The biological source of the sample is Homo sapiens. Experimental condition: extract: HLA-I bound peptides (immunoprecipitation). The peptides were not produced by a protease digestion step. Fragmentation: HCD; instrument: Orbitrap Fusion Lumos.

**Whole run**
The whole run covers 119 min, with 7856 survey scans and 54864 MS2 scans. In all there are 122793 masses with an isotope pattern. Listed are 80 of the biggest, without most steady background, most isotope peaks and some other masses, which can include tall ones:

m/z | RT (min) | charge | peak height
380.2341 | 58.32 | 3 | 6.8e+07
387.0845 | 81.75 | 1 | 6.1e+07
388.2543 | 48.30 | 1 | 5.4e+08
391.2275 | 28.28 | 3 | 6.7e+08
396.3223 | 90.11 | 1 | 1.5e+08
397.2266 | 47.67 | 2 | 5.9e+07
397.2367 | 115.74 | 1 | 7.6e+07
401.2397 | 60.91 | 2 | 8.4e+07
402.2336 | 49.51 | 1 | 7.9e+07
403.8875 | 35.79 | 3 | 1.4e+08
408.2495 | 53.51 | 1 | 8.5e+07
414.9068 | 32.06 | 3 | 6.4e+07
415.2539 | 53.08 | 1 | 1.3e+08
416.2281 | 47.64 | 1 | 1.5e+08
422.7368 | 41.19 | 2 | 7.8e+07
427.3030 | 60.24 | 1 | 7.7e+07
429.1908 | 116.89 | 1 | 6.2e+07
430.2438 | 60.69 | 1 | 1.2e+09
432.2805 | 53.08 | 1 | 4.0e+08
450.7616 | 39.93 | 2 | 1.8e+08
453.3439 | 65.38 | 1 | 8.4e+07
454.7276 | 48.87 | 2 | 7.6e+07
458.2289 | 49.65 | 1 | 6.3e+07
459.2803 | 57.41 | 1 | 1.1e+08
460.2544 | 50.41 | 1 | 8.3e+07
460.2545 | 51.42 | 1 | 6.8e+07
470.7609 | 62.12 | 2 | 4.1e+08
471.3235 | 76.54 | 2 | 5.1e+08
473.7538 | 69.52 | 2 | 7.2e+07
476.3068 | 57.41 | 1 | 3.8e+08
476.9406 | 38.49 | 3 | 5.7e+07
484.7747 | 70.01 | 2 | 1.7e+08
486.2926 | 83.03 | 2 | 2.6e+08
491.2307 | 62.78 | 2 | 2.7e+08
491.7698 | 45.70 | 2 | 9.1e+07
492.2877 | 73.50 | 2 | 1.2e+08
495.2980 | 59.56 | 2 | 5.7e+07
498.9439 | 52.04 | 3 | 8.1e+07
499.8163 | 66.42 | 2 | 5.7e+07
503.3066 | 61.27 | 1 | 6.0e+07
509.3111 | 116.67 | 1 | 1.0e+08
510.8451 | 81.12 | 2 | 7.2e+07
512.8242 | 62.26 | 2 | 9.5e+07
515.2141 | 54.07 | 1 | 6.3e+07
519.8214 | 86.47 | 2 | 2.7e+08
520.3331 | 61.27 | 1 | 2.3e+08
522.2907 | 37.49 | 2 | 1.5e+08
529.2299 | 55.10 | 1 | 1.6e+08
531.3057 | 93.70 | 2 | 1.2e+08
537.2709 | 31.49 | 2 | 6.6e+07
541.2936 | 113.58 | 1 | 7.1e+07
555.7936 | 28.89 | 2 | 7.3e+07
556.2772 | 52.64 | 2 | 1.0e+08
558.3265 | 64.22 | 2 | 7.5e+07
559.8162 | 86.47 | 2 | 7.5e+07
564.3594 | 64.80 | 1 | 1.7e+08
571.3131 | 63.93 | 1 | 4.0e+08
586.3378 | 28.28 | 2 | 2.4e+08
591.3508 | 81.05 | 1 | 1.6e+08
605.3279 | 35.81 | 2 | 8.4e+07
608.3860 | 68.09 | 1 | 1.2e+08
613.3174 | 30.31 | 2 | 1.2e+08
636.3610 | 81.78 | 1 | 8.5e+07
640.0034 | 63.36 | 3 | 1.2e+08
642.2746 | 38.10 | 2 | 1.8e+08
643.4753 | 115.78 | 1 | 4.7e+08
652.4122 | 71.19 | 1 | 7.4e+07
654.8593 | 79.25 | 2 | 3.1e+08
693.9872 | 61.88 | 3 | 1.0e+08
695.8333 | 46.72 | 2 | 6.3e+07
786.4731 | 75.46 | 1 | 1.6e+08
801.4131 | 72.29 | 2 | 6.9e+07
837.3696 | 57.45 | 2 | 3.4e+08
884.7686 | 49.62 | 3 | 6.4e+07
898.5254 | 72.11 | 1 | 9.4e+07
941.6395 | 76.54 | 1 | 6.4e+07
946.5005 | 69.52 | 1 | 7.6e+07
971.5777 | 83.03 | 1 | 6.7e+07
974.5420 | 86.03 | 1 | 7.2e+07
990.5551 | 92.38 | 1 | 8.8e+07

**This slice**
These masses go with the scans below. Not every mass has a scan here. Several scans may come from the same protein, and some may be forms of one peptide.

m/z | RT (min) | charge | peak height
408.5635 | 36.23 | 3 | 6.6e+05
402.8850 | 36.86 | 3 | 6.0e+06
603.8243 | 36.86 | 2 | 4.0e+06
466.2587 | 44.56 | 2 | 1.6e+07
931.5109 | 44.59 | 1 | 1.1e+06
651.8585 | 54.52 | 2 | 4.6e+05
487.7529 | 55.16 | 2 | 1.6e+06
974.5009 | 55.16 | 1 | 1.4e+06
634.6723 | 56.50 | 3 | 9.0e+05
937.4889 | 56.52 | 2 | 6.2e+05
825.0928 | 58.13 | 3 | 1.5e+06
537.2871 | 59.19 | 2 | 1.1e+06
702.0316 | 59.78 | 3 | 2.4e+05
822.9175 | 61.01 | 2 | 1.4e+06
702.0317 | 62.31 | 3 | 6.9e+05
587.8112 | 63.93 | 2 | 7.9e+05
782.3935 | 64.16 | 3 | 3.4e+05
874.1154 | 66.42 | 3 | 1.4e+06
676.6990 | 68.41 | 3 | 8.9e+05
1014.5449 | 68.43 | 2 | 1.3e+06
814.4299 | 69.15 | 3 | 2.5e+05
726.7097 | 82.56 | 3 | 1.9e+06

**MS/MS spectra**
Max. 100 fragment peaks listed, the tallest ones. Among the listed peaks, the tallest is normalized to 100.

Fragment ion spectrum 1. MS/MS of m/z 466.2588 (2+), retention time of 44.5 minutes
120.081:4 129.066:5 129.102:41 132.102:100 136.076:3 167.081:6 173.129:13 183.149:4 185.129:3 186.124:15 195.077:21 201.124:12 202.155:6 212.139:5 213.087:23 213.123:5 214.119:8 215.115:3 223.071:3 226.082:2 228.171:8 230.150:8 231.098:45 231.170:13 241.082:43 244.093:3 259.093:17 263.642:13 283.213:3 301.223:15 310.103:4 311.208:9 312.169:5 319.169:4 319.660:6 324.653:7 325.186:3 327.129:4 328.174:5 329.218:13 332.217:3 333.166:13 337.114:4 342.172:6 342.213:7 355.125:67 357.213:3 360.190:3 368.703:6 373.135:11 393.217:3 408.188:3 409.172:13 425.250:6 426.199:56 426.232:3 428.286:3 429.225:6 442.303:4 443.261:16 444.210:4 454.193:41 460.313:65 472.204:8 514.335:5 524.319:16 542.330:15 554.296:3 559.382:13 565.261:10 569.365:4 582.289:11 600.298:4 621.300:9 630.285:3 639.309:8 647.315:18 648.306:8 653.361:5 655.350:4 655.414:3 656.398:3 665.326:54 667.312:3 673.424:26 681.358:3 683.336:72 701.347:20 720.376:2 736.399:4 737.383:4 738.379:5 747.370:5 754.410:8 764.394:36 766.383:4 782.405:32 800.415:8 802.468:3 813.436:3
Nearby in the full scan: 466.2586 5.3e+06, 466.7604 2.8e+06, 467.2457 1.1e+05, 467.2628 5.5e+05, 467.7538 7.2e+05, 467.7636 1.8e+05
Ranking: {"EENVKTVL": "firm, 99%"}
Protein: Carbamoyl-phosphate synthase [ammonia], mitochondrial (CPS1, P31327)
Ion assignments:
mz,ion
132.10,y1
173.13,internal TV-CO
186.12,internal NV-CO
201.12,internal TV
202.16,internal KT-CO
212.14,internal KT-H2O
214.12,internal NV
226.08,internal EN-H2O
228.17,internal VK
230.15,internal KT
231.10,a2
231.17,y2
241.08,b2-H2O
244.09,internal EN
259.09,b2
311.21,internal VKT-H2O
329.22,internal VKT
332.22,y3
342.17,b6-H2O++
342.21,internal NVK
355.13,b3-H2O
373.14,b3
428.29,internal VKTV
442.30,y4-H2O
443.26,internal NVKT
444.21,a4
454.19,b4-H2O
460.31,y4
472.20,b4
559.38,y5
582.29,b5-H2O
600.30,b5
655.41,y6-H2O
656.40,y6-NH3
673.42,y6
683.34,b6-H2O
701.35,b6
782.41,b7-H2O
800.42,b7
802.47,y7

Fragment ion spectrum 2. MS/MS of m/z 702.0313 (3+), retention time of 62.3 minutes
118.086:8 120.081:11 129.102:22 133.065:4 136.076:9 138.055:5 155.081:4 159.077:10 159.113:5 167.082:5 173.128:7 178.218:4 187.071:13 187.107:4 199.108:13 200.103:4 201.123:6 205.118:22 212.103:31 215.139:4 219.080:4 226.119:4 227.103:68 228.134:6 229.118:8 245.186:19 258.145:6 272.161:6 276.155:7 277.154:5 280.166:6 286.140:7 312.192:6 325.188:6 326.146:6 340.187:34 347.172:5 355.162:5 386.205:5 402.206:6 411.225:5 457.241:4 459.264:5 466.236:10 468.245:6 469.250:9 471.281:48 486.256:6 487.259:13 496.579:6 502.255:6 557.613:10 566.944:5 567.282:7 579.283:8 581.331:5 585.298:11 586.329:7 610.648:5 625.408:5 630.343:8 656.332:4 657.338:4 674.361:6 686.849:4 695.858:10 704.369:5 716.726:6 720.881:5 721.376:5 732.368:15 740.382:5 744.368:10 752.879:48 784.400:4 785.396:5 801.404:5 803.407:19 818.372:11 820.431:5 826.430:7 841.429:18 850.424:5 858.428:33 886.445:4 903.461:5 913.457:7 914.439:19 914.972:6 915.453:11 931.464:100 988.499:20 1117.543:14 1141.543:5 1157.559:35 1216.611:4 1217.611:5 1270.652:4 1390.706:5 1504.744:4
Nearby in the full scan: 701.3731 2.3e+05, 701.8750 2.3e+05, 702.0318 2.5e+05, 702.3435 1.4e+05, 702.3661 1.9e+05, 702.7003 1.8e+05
Ranking: {"AM[Oxidation]KEENVKTVLMNPNIASV": "firm, 99%"}
Protein: Carbamoyl-phosphate synthase [ammonia], mitochondrial (CPS1, P31327)
Ion assignments:
mz,ion
118.09,y1
155.08,b2-CH4SO
187.11,y2-H2O
205.12,y2
219.08,b2
258.15,y3-H2O
276.16,y3
347.17,b3
486.26,y5-NH3
630.34,b11++
686.85,b12-H2O++
695.86,b12++
744.37,b13-NH3++
752.88,b13++
801.40,b14++
818.37,b7
858.43,b15++
914.97,b16++
1390.71,b12
1504.74,b13
Likely interfering peptide: AGEKAQFAQPEIL (2+, m/z 701.37): y2 245.19, b4 386.21, b5 457.24, y4 471.28, b6 585.30, b7 732.37, b8 803.41, b9 931.46, b11 1157.56, b12 1270.65

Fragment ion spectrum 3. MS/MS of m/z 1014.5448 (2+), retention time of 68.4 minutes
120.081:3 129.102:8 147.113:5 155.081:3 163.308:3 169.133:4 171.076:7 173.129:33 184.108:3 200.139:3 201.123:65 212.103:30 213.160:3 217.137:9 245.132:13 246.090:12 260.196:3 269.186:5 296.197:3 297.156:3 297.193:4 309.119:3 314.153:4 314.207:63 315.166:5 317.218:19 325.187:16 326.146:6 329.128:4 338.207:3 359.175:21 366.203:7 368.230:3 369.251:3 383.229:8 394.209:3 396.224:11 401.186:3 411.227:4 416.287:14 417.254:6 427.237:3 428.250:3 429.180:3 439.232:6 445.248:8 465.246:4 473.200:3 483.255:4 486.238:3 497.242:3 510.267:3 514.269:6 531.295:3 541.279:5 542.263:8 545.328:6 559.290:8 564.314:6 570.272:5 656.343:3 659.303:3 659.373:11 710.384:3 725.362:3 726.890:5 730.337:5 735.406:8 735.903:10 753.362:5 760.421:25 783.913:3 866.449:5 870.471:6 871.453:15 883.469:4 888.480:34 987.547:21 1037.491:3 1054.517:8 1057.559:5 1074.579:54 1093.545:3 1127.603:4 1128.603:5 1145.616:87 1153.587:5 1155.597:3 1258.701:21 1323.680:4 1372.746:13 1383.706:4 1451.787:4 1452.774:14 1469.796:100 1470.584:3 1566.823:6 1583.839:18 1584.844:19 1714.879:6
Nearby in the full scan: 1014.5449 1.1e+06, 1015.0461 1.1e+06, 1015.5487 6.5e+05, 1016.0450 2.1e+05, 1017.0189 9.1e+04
Ranking: {"TVLMNPNIASVQTNEVGLK": "firm, 99%"}
Protein: Carbamoyl-phosphate synthase [ammonia], mitochondrial (CPS1, P31327)
Ion assignments:
mz,ion
129.10,y1-H2O
147.11,y1
173.13,a2
184.11,internal NP-CO
201.12,b2
212.10,internal NP
213.16,internal VL
217.14,internal LM-CO
245.13,internal LM
246.09,internal MN
260.20,y2
296.20,b3-H2O
297.16,internal SVQ-H2O
314.21,b3
315.17,internal SVQ
317.22,y3
325.19,internal PNI
326.15,internal NPN
359.18,internal LMN
396.22,internal PNIA
416.29,y4
417.25,a4
427.24,b4-H2O
439.23,internal NPNI
445.25,b4
473.20,internal QTNE
483.26,internal PNIAS
531.30,a5
541.28,b5-H2O
542.26,b5-NH3
545.33,y5
559.29,b5
656.34,b6
659.37,y6
726.89,y14-NH3++
735.41,y14++
735.90,y14++ isotope
753.36,b7-NH3
760.42,y7
783.91,y15-NH3++
866.45,b8-NH3
870.47,y8-H2O
871.45,y8-NH3
883.47,b8
888.48,y8
987.55,y9
1057.56,y10-NH3
1074.58,y10
1127.60,y11-H2O
1128.60,y11-H2O isotope
1145.62,y11
1258.70,y12
1372.75,y13
1451.79,y14-H2O
1452.77,y14-NH3
1469.80,y14
1566.82,y15-NH3
1583.84,y15
1584.84,y15 isotope
1714.88,y16

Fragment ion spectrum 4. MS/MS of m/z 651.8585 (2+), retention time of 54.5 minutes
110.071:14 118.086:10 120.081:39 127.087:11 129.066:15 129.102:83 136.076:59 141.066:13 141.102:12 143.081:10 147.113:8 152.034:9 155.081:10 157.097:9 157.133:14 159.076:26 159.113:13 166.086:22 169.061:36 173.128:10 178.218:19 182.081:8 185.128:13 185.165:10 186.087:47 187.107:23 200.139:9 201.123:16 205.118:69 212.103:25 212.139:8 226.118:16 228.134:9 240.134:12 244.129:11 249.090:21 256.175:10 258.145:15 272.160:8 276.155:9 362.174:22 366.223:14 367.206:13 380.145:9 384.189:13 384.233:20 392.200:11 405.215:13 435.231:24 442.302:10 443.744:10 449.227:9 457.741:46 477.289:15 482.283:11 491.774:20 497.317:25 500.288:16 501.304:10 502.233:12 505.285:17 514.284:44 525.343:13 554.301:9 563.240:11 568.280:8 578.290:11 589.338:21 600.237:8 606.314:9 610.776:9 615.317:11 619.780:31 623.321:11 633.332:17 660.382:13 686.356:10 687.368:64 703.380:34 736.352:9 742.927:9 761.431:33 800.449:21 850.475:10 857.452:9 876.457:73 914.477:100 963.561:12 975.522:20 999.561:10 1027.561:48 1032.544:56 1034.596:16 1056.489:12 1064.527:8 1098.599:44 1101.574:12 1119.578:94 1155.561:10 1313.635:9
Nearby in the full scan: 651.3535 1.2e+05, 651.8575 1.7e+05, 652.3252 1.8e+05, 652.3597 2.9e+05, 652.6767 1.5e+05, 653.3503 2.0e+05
Against scan 2, the neutral mass is about 801.37 Da lighter. Recurring here: that scan's y1, y2 and y3. Moved by the same mass, divided by the ion's charge: that scan's b12 to 589.34 (b5 here), b13 to 703.38 (b6 here), b15++ to 457.74 (b8++ here), b16++ to 514.28 (b9++ here).
Ranking: {"KTVLM[Oxidation]NPNIASV": "firm, 99%"}
Protein: Carbamoyl-phosphate synthase [ammonia], mitochondrial (CPS1, P31327)
Ion assignments:
mz,ion
118.09,y1
187.11,y2-H2O
205.12,y2
212.14,b2-H2O
258.15,y3-H2O
272.16,internal IAS
276.16,y3
442.30,b4
449.23,b8-NH3++
457.74,b8++
514.28,b9++
525.34,b5-CH4SO
589.34,b5
686.36,b6-NH3
703.38,b6
850.48,b8-CH4SO
914.48,b8
963.56,b9-CH4SO
999.56,a9
1027.56,b9
1034.60,b10-CH4SO
1098.60,b10

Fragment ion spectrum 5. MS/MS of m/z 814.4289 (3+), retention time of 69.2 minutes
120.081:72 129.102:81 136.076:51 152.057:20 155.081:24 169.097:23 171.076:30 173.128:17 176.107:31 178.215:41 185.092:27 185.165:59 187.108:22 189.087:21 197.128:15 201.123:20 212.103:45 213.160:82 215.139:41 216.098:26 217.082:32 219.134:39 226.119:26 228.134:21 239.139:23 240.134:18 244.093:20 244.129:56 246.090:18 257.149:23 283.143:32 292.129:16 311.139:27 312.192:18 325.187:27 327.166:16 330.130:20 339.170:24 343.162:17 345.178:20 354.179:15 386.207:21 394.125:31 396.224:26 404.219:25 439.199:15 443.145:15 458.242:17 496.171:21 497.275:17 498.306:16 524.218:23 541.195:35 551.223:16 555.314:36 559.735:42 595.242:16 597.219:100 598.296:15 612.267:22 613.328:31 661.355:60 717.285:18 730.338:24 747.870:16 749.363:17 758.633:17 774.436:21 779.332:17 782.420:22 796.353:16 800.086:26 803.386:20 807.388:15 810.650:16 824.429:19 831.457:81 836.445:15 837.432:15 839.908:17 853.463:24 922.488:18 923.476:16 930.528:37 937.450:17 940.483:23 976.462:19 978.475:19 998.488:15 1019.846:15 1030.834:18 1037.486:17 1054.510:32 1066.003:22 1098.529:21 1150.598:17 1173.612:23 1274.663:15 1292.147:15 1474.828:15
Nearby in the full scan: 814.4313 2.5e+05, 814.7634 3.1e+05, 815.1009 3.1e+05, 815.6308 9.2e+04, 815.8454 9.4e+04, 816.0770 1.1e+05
Ranking: {"VLMNPNIASVQTNEVGLKQADTV": "firm, 99%"}
Protein: Carbamoyl-phosphate synthase [ammonia], mitochondrial (CPS1, P31327)
Ion assignments:
mz,ion
185.17,a2
201.12,y2-H2O
213.16,b2
219.13,y2
325.19,internal PNI
343.16,internal NEV
396.22,internal PNIA
458.24,b4
661.36,y6
774.44,y7
782.42,b7
831.46,y8
836.45,b8-NH3
853.46,b8
922.49,b9-H2O
923.48,b9-NH3
930.53,y9
940.48,b9
1150.60,b11-NH3
1173.61,y11
1274.66,y12

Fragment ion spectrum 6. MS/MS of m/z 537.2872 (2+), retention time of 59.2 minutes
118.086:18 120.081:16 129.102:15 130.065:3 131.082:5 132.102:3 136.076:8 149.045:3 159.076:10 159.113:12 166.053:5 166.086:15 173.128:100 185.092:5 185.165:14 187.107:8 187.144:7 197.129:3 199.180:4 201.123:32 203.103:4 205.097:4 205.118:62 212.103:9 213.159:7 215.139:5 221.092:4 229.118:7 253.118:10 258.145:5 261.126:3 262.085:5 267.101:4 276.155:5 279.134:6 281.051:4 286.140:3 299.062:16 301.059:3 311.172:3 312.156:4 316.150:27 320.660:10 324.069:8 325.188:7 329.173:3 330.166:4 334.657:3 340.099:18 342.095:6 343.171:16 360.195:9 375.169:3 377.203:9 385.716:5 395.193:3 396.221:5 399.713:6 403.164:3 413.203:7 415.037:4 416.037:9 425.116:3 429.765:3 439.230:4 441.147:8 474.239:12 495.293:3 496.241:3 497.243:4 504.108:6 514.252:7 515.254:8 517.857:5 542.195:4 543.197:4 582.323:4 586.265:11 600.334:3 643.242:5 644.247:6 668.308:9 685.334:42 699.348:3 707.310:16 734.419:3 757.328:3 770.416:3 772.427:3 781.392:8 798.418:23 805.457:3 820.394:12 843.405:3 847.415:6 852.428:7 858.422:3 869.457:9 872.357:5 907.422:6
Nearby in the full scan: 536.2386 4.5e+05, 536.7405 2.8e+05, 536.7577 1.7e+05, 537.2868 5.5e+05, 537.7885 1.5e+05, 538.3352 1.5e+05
Against scan 4, the neutral mass is about 229.14 Da lighter. Shared peaks include scan 4's y1, y2 and y3. Moved by the same mass: that scan's b4 to 213.16 (b2 here), b5 to 360.20 (b3 here), b6 to 474.24 (b4 here), b8 to 685.33 (b6 here), b9 to 798.42 (b7 here).
Ranking: {"VLM[Oxidation]NPNIASV": "firm, 99%"}
Protein: Carbamoyl-phosphate synthase [ammonia], mitochondrial (CPS1, P31327)
Ion assignments:
mz,ion
118.09,y1
185.17,a2
187.11,y2-H2O
205.12,y2
213.16,b2
258.15,y3-H2O
276.16,y3
325.19,internal PNI
360.20,b3
375.17,internal LM[Oxidation]N
396.22,internal PNIA
439.23,internal NPNI
474.24,b4
582.32,y6-H2O
600.33,y6
668.31,b6-NH3
685.33,b6
734.42,b7-CH4SO
781.39,b7-NH3
798.42,b7
805.46,b8-CH4SO
843.41,y8-H2O
852.43,b8-NH3
869.46,b8

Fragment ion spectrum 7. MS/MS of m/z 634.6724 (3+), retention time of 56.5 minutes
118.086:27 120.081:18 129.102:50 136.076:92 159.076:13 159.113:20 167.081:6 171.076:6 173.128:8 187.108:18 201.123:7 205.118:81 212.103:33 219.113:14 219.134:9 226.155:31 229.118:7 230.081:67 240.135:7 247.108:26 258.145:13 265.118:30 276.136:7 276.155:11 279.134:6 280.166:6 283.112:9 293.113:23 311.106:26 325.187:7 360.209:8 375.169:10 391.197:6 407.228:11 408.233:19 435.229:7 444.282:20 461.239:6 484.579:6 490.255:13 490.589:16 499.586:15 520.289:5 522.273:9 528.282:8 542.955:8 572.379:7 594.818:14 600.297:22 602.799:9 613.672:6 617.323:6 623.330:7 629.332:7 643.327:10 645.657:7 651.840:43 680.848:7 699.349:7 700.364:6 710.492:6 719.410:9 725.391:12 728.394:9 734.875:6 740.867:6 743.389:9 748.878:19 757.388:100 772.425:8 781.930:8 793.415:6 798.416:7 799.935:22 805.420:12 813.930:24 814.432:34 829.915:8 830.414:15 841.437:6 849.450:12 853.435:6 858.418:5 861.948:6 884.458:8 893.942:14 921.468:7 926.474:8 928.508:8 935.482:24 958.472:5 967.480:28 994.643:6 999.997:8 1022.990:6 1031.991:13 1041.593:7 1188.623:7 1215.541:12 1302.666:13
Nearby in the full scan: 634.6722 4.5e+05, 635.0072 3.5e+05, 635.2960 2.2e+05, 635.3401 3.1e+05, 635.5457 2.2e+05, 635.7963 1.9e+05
Against scan 2, this peptide measures about 202.08 Da lighter. The peaks in common include that scan's y1, y2 and y3. Moved by the same mass, divided by the ion's charge: scan 2's b12 to 1188.62 (b10 here), b12++ to 594.82 (b10++ here), b13 to 1302.67 (b11 here), b13++ to 651.84 (b11++ here), b14++ to 700.36 (b12++ here).
Ranking: {"KEENVKTVLM[Oxidation]NPNIASV": "firm, 99%"}
Protein: Carbamoyl-phosphate synthase [ammonia], mitochondrial (CPS1, P31327)
Ion assignments:
mz,ion
118.09,y1
187.11,y2-H2O
205.12,y2
240.14,b2-H2O
258.15,b2
276.16,y3
325.19,internal PNI
375.17,internal LM[Oxidation]N
594.82,b10++
600.30,b5
643.33,b11-NH3++
651.84,b11++
700.36,b12++
728.39,b6
748.88,b13-NH3++
757.39,b13++
805.42,b14-NH3++
813.93,b14++
814.43,b14++ isotope
849.45,b15++
884.46,b16-NH3++
928.51,b8
1041.59,b9
1188.62,b10
1302.67,b11

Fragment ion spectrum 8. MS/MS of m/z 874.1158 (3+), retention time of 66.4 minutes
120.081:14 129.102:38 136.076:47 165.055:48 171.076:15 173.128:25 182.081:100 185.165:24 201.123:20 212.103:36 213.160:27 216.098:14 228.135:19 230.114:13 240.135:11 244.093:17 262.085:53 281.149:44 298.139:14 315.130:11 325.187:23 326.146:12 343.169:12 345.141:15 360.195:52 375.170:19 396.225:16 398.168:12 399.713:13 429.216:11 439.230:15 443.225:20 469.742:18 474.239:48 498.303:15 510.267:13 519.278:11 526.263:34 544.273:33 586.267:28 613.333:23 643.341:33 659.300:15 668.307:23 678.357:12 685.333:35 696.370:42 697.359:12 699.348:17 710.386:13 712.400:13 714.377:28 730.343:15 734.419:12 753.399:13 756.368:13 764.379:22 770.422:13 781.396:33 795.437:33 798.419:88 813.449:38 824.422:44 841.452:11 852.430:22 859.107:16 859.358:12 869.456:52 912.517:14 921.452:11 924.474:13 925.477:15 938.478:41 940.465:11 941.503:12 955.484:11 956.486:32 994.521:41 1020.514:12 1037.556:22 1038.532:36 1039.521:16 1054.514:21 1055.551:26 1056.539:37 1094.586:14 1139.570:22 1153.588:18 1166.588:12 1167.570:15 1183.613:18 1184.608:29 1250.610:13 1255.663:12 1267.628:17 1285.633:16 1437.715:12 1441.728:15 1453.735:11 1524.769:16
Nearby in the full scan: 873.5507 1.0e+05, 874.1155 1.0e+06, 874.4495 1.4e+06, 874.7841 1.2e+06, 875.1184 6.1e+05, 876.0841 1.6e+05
Compared with scan 6, this peptide measures about 1546.77 Da heavier. The peaks in common include scan 6's b2, b3, b4, b6, b7 and b8.
Ranking: {"VLM[Oxidation]NPNIASVQTNEVGLKQADTVY": "firm, 99%"}
Protein: Carbamoyl-phosphate synthase [ammonia], mitochondrial (CPS1, P31327)
Ion assignments:
mz,ion
136.08,imm(Y)
182.08,y1
185.17,a2
213.16,b2
281.15,y2
315.13,internal QAD
325.19,internal PNI
326.15,internal NPN
345.14,internal TNE
360.20,b3
375.17,internal LM[Oxidation]N
396.23,internal PNIA
439.23,internal NPNI
443.23,internal VQTN
474.24,b4
668.31,b6-NH3
685.33,b6
734.42,b7-CH4SO
770.42,a7
781.40,b7-NH3
798.42,b7
824.42,y7
852.43,b8-NH3
869.46,b8
938.48,b9-H2O
956.49,b9
994.52,y9
1038.53,b10-NH3
1055.55,b10
1166.59,b11-NH3
1183.61,b11
1267.63,b12-NH3
1437.72,y13

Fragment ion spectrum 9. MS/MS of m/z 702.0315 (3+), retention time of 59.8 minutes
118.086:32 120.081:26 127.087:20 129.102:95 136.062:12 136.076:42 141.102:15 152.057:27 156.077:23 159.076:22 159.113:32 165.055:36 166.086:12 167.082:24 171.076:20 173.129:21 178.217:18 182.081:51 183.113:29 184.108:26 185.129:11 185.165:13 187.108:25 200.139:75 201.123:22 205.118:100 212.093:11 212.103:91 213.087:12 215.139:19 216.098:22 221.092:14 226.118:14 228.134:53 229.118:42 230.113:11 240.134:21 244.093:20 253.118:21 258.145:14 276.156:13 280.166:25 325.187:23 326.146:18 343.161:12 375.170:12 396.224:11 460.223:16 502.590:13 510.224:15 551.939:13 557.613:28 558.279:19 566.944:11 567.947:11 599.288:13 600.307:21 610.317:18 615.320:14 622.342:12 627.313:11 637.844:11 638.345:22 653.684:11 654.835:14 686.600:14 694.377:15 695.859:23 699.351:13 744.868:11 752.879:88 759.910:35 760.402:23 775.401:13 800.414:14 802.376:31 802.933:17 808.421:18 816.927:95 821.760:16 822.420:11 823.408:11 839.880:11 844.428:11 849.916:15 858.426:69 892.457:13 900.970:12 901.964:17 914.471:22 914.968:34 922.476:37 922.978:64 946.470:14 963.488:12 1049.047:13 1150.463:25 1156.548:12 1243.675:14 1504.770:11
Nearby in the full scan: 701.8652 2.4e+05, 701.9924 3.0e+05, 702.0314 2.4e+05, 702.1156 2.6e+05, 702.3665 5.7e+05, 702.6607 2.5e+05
The same precursor as scan 2, but 2 min earlier. A modification may sit on another residue here, which would move the fragments between the two sites. The peaks in common include that scan's b12++, b13++, b15++, b16++, y1, y2 and y3.
Ranking: {"AMKEENVKTVLM[Oxidation]NPNIASV": "firm, 98%"}
Protein: Carbamoyl-phosphate synthase [ammonia], mitochondrial (CPS1, P31327)
Ion assignments:
mz,ion
118.09,y1
187.11,y2-H2O
205.12,y2
258.15,y3-H2O
276.16,y3
325.19,internal PNI
326.15,internal NPN
343.16,internal ENV
375.17,internal LM[Oxidation]N
396.22,internal PNIA
460.22,b4
622.34,b11++
695.86,b12++
752.88,b13++
802.38,b7
849.92,b15-NH3++
858.43,b15++
914.97,b16++
1243.68,b11

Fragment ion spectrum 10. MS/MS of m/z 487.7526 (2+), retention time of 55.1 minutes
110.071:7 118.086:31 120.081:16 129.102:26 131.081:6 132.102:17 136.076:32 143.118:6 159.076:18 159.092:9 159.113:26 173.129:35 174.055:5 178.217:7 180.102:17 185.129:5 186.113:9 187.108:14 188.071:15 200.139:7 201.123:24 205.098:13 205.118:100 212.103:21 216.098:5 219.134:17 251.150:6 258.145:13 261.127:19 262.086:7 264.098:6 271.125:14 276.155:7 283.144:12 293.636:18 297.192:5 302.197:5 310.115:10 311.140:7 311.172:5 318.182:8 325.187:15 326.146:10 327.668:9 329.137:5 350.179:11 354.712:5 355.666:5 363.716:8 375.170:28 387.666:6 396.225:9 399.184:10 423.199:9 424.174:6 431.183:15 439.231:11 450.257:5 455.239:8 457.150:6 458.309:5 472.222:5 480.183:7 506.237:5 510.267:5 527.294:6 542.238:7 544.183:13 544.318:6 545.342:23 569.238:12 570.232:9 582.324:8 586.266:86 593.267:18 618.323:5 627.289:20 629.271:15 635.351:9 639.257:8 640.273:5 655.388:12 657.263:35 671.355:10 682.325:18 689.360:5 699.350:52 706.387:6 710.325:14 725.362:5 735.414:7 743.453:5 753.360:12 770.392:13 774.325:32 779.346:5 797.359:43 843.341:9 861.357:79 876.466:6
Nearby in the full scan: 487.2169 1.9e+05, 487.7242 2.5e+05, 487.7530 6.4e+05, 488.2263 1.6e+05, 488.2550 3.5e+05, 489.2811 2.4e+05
Relative to scan 6, the neutral mass is about 99.07 Da lighter. Recurring here: that scan's y1, y2 and y3. Shifted by that mass: that scan's b3 to 261.13 (b2 here), b4 to 375.17 (b3 here), b6 to 586.27 (b5 here), b7 to 699.35 (b6 here), b8 to 770.39 (b7 here).
Ranking: {"LM[Oxidation]NPNIASV": "firm, 99%"}
Protein: Carbamoyl-phosphate synthase [ammonia], mitochondrial (CPS1, P31327)
Ion assignments:
mz,ion
118.09,y1
187.11,y2-H2O
205.12,y2
258.15,y3-H2O
261.13,b2
276.16,y3
311.17,b3-CH4SO
325.19,internal PNI
326.15,internal NPN
375.17,b3
396.23,internal PNIA
439.23,internal NPNI
472.22,b4
569.24,b5-NH3
582.32,y6-H2O
586.27,b5
635.35,b6-CH4SO
671.36,a6
682.33,b6-NH3
699.35,b6
706.39,b7-CH4SO
753.36,b7-NH3
770.39,b7

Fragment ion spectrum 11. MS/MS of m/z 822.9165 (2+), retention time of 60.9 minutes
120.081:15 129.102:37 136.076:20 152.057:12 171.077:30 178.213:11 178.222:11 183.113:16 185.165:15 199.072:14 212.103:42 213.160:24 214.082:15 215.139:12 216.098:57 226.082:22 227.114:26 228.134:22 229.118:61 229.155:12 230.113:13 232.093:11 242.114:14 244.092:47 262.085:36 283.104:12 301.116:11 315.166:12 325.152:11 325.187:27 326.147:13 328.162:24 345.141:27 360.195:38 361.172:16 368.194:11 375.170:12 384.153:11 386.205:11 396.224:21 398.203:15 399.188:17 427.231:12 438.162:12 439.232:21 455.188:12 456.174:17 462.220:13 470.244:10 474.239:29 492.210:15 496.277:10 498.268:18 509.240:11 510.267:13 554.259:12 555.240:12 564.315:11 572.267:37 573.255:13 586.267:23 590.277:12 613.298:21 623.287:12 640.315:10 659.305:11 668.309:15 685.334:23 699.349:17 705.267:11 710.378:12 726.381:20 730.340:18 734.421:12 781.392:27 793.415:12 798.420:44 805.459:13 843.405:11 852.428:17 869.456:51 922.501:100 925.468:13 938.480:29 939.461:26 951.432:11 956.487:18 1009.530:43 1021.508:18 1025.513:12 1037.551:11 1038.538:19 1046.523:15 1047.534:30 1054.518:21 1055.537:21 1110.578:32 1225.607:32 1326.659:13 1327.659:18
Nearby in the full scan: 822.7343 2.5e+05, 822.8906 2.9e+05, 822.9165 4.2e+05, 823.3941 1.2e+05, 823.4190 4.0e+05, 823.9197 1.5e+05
Relative to scan 6, this peptide measures about 571.26 Da heavier. The peaks in common include scan 6's b2, b3, b4, b6, b7 and b8.
Ranking: {"VLM[Oxidation]NPNIASVQTNEV": "firm, 99%"}
Protein: Carbamoyl-phosphate synthase [ammonia], mitochondrial (CPS1, P31327)
Ion assignments:
mz,ion
185.17,a2
213.16,b2
229.12,y2-H2O
315.17,internal SVQ
325.19,internal PNI
326.15,internal NPN
345.14,internal TNE
360.20,b3
361.17,y3
375.17,internal LM[Oxidation]N
386.21,internal NIAS
396.22,internal PNIA
439.23,internal NPNI
462.22,y4
474.24,b4
554.26,b5-NH3
572.27,y5-H2O
573.26,y5-NH3
590.28,y5
668.31,b6-NH3
685.33,b6
734.42,b7-CH4SO
781.39,b7-NH3
798.42,b7
805.46,b8-CH4SO
852.43,b8-NH3
869.46,b8
938.48,b9-H2O
939.46,b9-NH3
956.49,b9
1037.55,b10-H2O
1038.54,b10-NH3
Likely interfering peptide: SSGSTDTSPVIDAVTHA (2+, m/z 822.89): y2 227.11, b3 232.09, y3 328.16, y4 427.23, y5 498.27, y6 613.30, y7 726.38, y9 922.50, y10 1009.53, y11 1110.58, y12 1225.61, y13 1326.66

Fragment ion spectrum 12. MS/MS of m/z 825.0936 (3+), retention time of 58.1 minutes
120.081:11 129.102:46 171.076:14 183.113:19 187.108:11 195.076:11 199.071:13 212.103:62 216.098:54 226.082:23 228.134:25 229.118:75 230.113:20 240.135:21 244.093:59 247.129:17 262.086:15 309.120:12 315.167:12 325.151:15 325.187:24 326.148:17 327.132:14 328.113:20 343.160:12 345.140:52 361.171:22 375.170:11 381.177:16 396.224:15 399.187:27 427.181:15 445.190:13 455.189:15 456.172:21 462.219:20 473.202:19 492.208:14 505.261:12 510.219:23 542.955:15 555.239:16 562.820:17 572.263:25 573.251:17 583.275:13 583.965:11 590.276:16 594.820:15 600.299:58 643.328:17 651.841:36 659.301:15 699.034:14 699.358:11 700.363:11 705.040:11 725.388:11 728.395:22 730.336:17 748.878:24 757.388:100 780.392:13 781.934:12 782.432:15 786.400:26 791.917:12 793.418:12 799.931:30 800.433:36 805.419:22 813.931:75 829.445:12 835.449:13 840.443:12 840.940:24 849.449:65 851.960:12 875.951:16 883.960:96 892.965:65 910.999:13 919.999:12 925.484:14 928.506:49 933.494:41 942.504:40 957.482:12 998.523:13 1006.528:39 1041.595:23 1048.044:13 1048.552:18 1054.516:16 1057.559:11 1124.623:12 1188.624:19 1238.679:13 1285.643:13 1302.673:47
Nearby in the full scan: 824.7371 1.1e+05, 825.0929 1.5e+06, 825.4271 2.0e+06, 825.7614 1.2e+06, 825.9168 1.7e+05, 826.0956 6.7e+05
Compared with scan 7, this peptide measures about 571.26 Da heavier. Recurring here: that scan's b10, b10++, b11, b11++, b12++, b13++, b14++ and b15++.
Ranking: {"KEENVKTVLM[Oxidation]NPNIASVQTNEV": "firm, 99%"}
Protein: Carbamoyl-phosphate synthase [ammonia], mitochondrial (CPS1, P31327)
Ion assignments:
mz,ion
187.11,internal SV
212.10,internal NP
216.10,internal TN
226.08,internal EN-H2O
228.13,internal NI
229.12,y2-H2O
230.11,internal QT
240.14,b2-H2O
244.09,internal EN
247.13,y2
262.09,internal M[Oxidation]N
315.17,internal SVQ
325.19,internal PNI
326.15,internal NPN
327.13,internal TNE-H2O
343.16,y3-H2O
345.14,internal TNE
361.17,y3
375.17,internal LM[Oxidation]N
396.22,internal PNIA
445.19,y4-NH3
462.22,y4
473.20,internal QTNE
572.26,y5-H2O
573.25,y5-NH3
583.28,b5-NH3
590.28,y5
594.82,b10++
600.30,b5
643.33,b11-NH3++
651.84,b11++
700.36,b12++
728.40,b6
748.88,b13-NH3++
757.39,b13++
805.42,b14-NH3++
813.93,b14++
829.45,b7
840.44,b15-H2O++
840.94,b15-NH3++
849.45,b15++
883.96,b16-H2O++
892.97,b16++
928.51,b8
933.49,b17-H2O++
942.50,b17++
1006.53,b18++
1041.60,b9
1048.04,b19-H2O++
1048.55,b19-NH3++
1188.62,b10
1238.68,b11-CH4SO
1285.64,y12
1302.67,b11

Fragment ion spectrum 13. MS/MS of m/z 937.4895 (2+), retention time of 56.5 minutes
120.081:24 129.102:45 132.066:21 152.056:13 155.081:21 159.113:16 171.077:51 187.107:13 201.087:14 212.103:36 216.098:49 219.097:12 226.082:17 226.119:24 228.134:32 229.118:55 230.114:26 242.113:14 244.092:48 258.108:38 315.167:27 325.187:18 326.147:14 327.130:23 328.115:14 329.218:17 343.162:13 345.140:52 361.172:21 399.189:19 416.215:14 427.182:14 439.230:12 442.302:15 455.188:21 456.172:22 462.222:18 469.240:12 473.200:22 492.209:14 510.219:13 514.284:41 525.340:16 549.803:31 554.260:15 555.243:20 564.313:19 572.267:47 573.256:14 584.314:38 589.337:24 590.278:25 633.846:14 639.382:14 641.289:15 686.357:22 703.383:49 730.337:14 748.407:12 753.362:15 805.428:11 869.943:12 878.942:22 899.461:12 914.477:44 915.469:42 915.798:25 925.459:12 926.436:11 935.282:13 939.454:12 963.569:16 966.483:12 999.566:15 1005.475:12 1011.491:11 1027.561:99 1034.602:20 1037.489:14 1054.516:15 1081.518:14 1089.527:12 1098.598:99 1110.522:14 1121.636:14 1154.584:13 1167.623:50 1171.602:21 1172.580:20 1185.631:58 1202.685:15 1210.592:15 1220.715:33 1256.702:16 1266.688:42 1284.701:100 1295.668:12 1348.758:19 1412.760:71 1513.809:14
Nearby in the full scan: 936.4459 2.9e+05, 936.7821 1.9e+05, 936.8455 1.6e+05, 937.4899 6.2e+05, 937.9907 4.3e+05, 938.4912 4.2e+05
Against scan 11, the neutral mass is about 229.15 Da heavier. Shared peaks include that scan's y3, y4 and y5. Shifted by that mass: that scan's b2 to 442.30 (b4 here), b3 to 589.34 (b5 here), b4 to 703.38 (b6 here), b6 to 914.48 (b8 here), b7 to 1027.56 (b9 here).
Ranking: {"KTVLM[Oxidation]NPNIASVQTNEV": "firm, 99%"}
Protein: Carbamoyl-phosphate synthase [ammonia], mitochondrial (CPS1, P31327)
Ion assignments:
mz,ion
159.11,internal SV-CO
187.11,internal SV
212.10,internal NP
216.10,internal TN
226.08,internal NE-H2O
228.13,internal NI
229.12,y2-H2O
230.11,internal QT
244.09,internal NE
315.17,internal SVQ
325.19,internal PNI
326.15,internal NPN
327.13,internal TNE-H2O
329.22,b3
343.16,y3-H2O
345.14,internal TNE
361.17,y3
416.22,internal SVQT
439.23,internal NPNI
442.30,b4
462.22,y4
473.20,internal QTNE
514.28,b9++
525.34,b5-CH4SO
549.80,b10++
572.27,y5-H2O
573.26,y5-NH3
584.31,b11-H2O++
589.34,b5
590.28,y5
633.85,b12-H2O++
639.38,b6-CH4SO
686.36,b6-NH3
703.38,b6
748.41,b14-H2O++
805.43,b15-H2O++
869.94,b16-H2O++
878.94,b16++
914.48,b8
963.57,b9-CH4SO
999.57,a9
1027.56,b9
1034.60,b10-CH4SO
1098.60,b10
1121.64,b11-CH4SO
1167.62,b11-H2O
1171.60,y11
1185.63,b11
1256.70,a12
1266.69,b12-H2O
1284.70,b12
1348.76,b13-CH4SO
1412.76,b13
1513.81,b14

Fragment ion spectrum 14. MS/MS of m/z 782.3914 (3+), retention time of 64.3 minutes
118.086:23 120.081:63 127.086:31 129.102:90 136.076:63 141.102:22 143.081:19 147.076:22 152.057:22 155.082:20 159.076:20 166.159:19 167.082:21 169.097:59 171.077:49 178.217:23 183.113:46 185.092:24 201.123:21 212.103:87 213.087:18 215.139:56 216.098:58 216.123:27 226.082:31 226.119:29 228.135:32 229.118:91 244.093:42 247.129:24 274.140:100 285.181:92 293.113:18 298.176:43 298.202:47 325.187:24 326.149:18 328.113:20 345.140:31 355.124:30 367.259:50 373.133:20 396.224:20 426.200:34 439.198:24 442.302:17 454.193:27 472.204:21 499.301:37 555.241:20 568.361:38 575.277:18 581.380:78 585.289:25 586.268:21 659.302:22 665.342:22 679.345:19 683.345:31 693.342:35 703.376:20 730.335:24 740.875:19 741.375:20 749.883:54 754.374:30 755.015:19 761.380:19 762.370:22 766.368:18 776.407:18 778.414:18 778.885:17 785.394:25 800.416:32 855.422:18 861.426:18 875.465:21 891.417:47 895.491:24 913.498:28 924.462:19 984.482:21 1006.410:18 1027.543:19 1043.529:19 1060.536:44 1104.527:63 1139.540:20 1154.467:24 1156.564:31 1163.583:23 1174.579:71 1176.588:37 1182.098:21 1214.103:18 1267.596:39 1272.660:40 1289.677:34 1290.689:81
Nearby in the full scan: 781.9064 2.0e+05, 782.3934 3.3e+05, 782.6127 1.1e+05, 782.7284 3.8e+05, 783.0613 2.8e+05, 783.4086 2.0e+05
Against scan 12, the neutral mass is about 128.11 Da lighter. Shared peaks include scan 12's y2. Moved by the same mass: that scan's b5 to 472.20 (b4 here), b8 to 800.42 (b7 here), b9 to 913.50 (b8 here), b10 to 1060.54 (b9 here), b11 to 1174.58 (b10 here).
Ranking: {"EENVKTVLM[Oxidation]NPNIASVQTNEV": "good, 95%"}
Protein: Carbamoyl-phosphate synthase [ammonia], mitochondrial (CPS1, P31327)
Ion assignments:
mz,ion
118.09,y1
229.12,y2-H2O
247.13,y2
325.19,internal PNI
345.14,a3
355.12,b3-H2O
373.13,b3
396.22,internal PNIA
442.30,internal KTVL
454.19,b4-H2O
472.20,b4
693.34,b12++
740.88,b13-H2O++
741.38,b13-NH3++
749.88,b13++
800.42,b7
895.49,b8-H2O
913.50,b8
1060.54,b9
1156.56,b10-H2O
1174.58,b10

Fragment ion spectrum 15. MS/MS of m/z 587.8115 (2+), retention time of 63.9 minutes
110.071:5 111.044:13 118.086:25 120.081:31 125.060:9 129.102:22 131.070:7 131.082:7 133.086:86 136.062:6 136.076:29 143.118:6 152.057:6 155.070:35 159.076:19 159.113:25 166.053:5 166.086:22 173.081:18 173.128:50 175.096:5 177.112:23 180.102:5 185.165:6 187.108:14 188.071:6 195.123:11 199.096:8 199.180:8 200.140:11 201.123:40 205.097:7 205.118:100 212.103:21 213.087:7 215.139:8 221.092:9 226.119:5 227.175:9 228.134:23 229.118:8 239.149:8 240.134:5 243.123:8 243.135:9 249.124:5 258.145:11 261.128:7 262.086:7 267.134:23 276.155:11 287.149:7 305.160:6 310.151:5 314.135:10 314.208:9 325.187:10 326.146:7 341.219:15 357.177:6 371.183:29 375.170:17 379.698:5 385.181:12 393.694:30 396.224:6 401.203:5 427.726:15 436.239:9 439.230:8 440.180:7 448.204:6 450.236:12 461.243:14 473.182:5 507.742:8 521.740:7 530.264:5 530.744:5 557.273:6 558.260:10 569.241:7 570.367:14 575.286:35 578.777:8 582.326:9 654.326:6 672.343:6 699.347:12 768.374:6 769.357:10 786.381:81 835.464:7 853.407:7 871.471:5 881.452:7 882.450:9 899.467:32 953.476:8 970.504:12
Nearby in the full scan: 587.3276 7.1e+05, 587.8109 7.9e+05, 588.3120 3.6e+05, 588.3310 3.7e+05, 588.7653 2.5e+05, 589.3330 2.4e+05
Relative to scan 6, the neutral mass is about 101.05 Da heavier. Shared peaks include scan 6's y1, y2 and y3. Shifted by that mass: scan 6's b2 to 314.21 (b3 here), b3 to 461.24 (b4 here), b4 to 575.29 (b5 here), b6 to 786.38 (b7 here), b7 to 899.47 (b8 here).
Ranking: {"TVLM[Oxidation]NPNIASV": "firm, 99%"}
Protein: Carbamoyl-phosphate synthase [ammonia], mitochondrial (CPS1, P31327)
Ion assignments:
mz,ion
118.09,y1
173.13,a2
187.11,y2-H2O
201.12,b2
205.12,y2
258.15,y3-H2O
276.16,y3
314.21,b3
325.19,internal PNI
326.15,internal NPN
375.17,internal LM[Oxidation]N
396.22,internal PNIA
439.23,internal NPNI
461.24,b4
473.18,internal M[Oxidation]NPN
557.27,b5-H2O
558.26,b5-NH3
575.29,b5
582.33,y6-H2O
654.33,b6-H2O
672.34,b6
768.37,b7-H2O
769.36,b7-NH3
786.38,b7
835.46,b8-CH4SO
871.47,a8
881.45,b8-H2O
899.47,b8
953.48,b9-NH3
970.50,b9

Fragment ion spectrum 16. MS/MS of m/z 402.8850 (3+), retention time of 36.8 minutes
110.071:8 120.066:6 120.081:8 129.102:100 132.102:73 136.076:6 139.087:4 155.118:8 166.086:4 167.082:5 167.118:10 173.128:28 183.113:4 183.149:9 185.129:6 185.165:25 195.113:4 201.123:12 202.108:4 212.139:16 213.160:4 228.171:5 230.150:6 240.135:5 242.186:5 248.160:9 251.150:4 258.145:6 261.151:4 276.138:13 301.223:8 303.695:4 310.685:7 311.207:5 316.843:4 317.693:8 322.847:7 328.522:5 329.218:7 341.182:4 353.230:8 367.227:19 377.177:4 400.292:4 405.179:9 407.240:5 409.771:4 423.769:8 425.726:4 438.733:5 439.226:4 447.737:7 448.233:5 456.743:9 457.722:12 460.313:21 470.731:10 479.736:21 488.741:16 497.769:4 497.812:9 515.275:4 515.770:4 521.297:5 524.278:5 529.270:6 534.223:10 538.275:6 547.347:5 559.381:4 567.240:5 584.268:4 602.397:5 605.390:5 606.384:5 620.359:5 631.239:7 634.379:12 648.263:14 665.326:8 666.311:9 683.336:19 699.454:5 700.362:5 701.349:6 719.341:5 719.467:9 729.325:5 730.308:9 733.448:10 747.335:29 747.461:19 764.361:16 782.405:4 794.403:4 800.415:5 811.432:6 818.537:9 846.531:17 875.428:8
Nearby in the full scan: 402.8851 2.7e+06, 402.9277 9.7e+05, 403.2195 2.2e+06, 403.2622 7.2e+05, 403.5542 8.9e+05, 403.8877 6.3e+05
Compared with scan 1, the neutral mass is about 275.13 Da heavier. The peaks in common include scan 1's y1, y4 and y5. Moved by the same mass: that scan's b2 to 534.22 (b4 here), b3 to 648.26 (b5 here), b4 to 747.34 (b6 here), b5 to 875.43 (b7 here).
Ranking: {"M[Oxidation]KEENVKTVL": "firm, 99%"}
Protein: Carbamoyl-phosphate synthase [ammonia], mitochondrial (CPS1, P31327)
Ion assignments:
mz,ion
132.10,y1
212.14,b2-CH4SO
213.16,y2-H2O
276.14,b2
311.21,internal VKT-H2O
329.22,internal VKT
341.18,b3-CH4SO
405.18,b3
460.31,y4
479.74,b8-H2O++
488.74,b8++
521.30,y9-H2O++
529.27,b9-H2O++
534.22,b4
538.28,b9++
559.38,y5
584.27,b5-CH4SO
631.24,b5-NH3
648.26,b5
683.34,b6-CH4SO
719.34,a6
729.33,b6-H2O
730.31,b6-NH3
747.34,b6
811.43,b7-CH4SO
875.43,b7

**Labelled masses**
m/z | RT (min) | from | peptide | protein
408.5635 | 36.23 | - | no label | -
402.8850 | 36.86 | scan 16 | M[Oxidation]KEENVKTVL | CPS1
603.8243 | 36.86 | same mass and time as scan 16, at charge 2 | M[Oxidation]KEENVKTVL | CPS1
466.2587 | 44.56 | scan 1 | EENVKTVL | CPS1
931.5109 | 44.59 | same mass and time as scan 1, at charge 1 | EENVKTVL | CPS1
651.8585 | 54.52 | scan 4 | KTVLM[Oxidation]NPNIASV | CPS1
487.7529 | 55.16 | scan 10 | LM[Oxidation]NPNIASV | CPS1
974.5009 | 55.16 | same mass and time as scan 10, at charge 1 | LM[Oxidation]NPNIASV | CPS1
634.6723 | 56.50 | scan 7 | KEENVKTVLM[Oxidation]NPNIASV | CPS1
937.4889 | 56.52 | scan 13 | KTVLM[Oxidation]NPNIASVQTNEV | CPS1
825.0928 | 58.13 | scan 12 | KEENVKTVLM[Oxidation]NPNIASVQTNEV | CPS1
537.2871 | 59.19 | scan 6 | VLM[Oxidation]NPNIASV | CPS1
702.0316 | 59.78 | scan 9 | AMKEENVKTVLM[Oxidation]NPNIASV | CPS1
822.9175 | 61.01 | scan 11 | VLM[Oxidation]NPNIASVQTNEV | CPS1
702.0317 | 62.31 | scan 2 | AM[Oxidation]KEENVKTVLMNPNIASV | CPS1
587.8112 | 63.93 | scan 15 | TVLM[Oxidation]NPNIASV | CPS1
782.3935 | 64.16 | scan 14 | EENVKTVLM[Oxidation]NPNIASVQTNEV | CPS1
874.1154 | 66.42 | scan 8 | VLM[Oxidation]NPNIASVQTNEVGLKQADTVY | CPS1
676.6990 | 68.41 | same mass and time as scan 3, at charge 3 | TVLMNPNIASVQTNEVGLK | CPS1
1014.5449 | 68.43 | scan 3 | TVLMNPNIASVQTNEVGLK | CPS1
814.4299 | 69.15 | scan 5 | VLMNPNIASVQTNEVGLKQADTV | CPS1
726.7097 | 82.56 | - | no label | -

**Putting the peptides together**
- Scans 1, 2, 3, 4, 5, 6, 7, 8, 9, 10, 11, 12, 13, 14, 15 and 16: 15 peptides of Carbamoyl-phosphate synthase [ammonia], mitochondrial (CPS1, P31327). These scans cover residues 451-483 of its 1500 residues.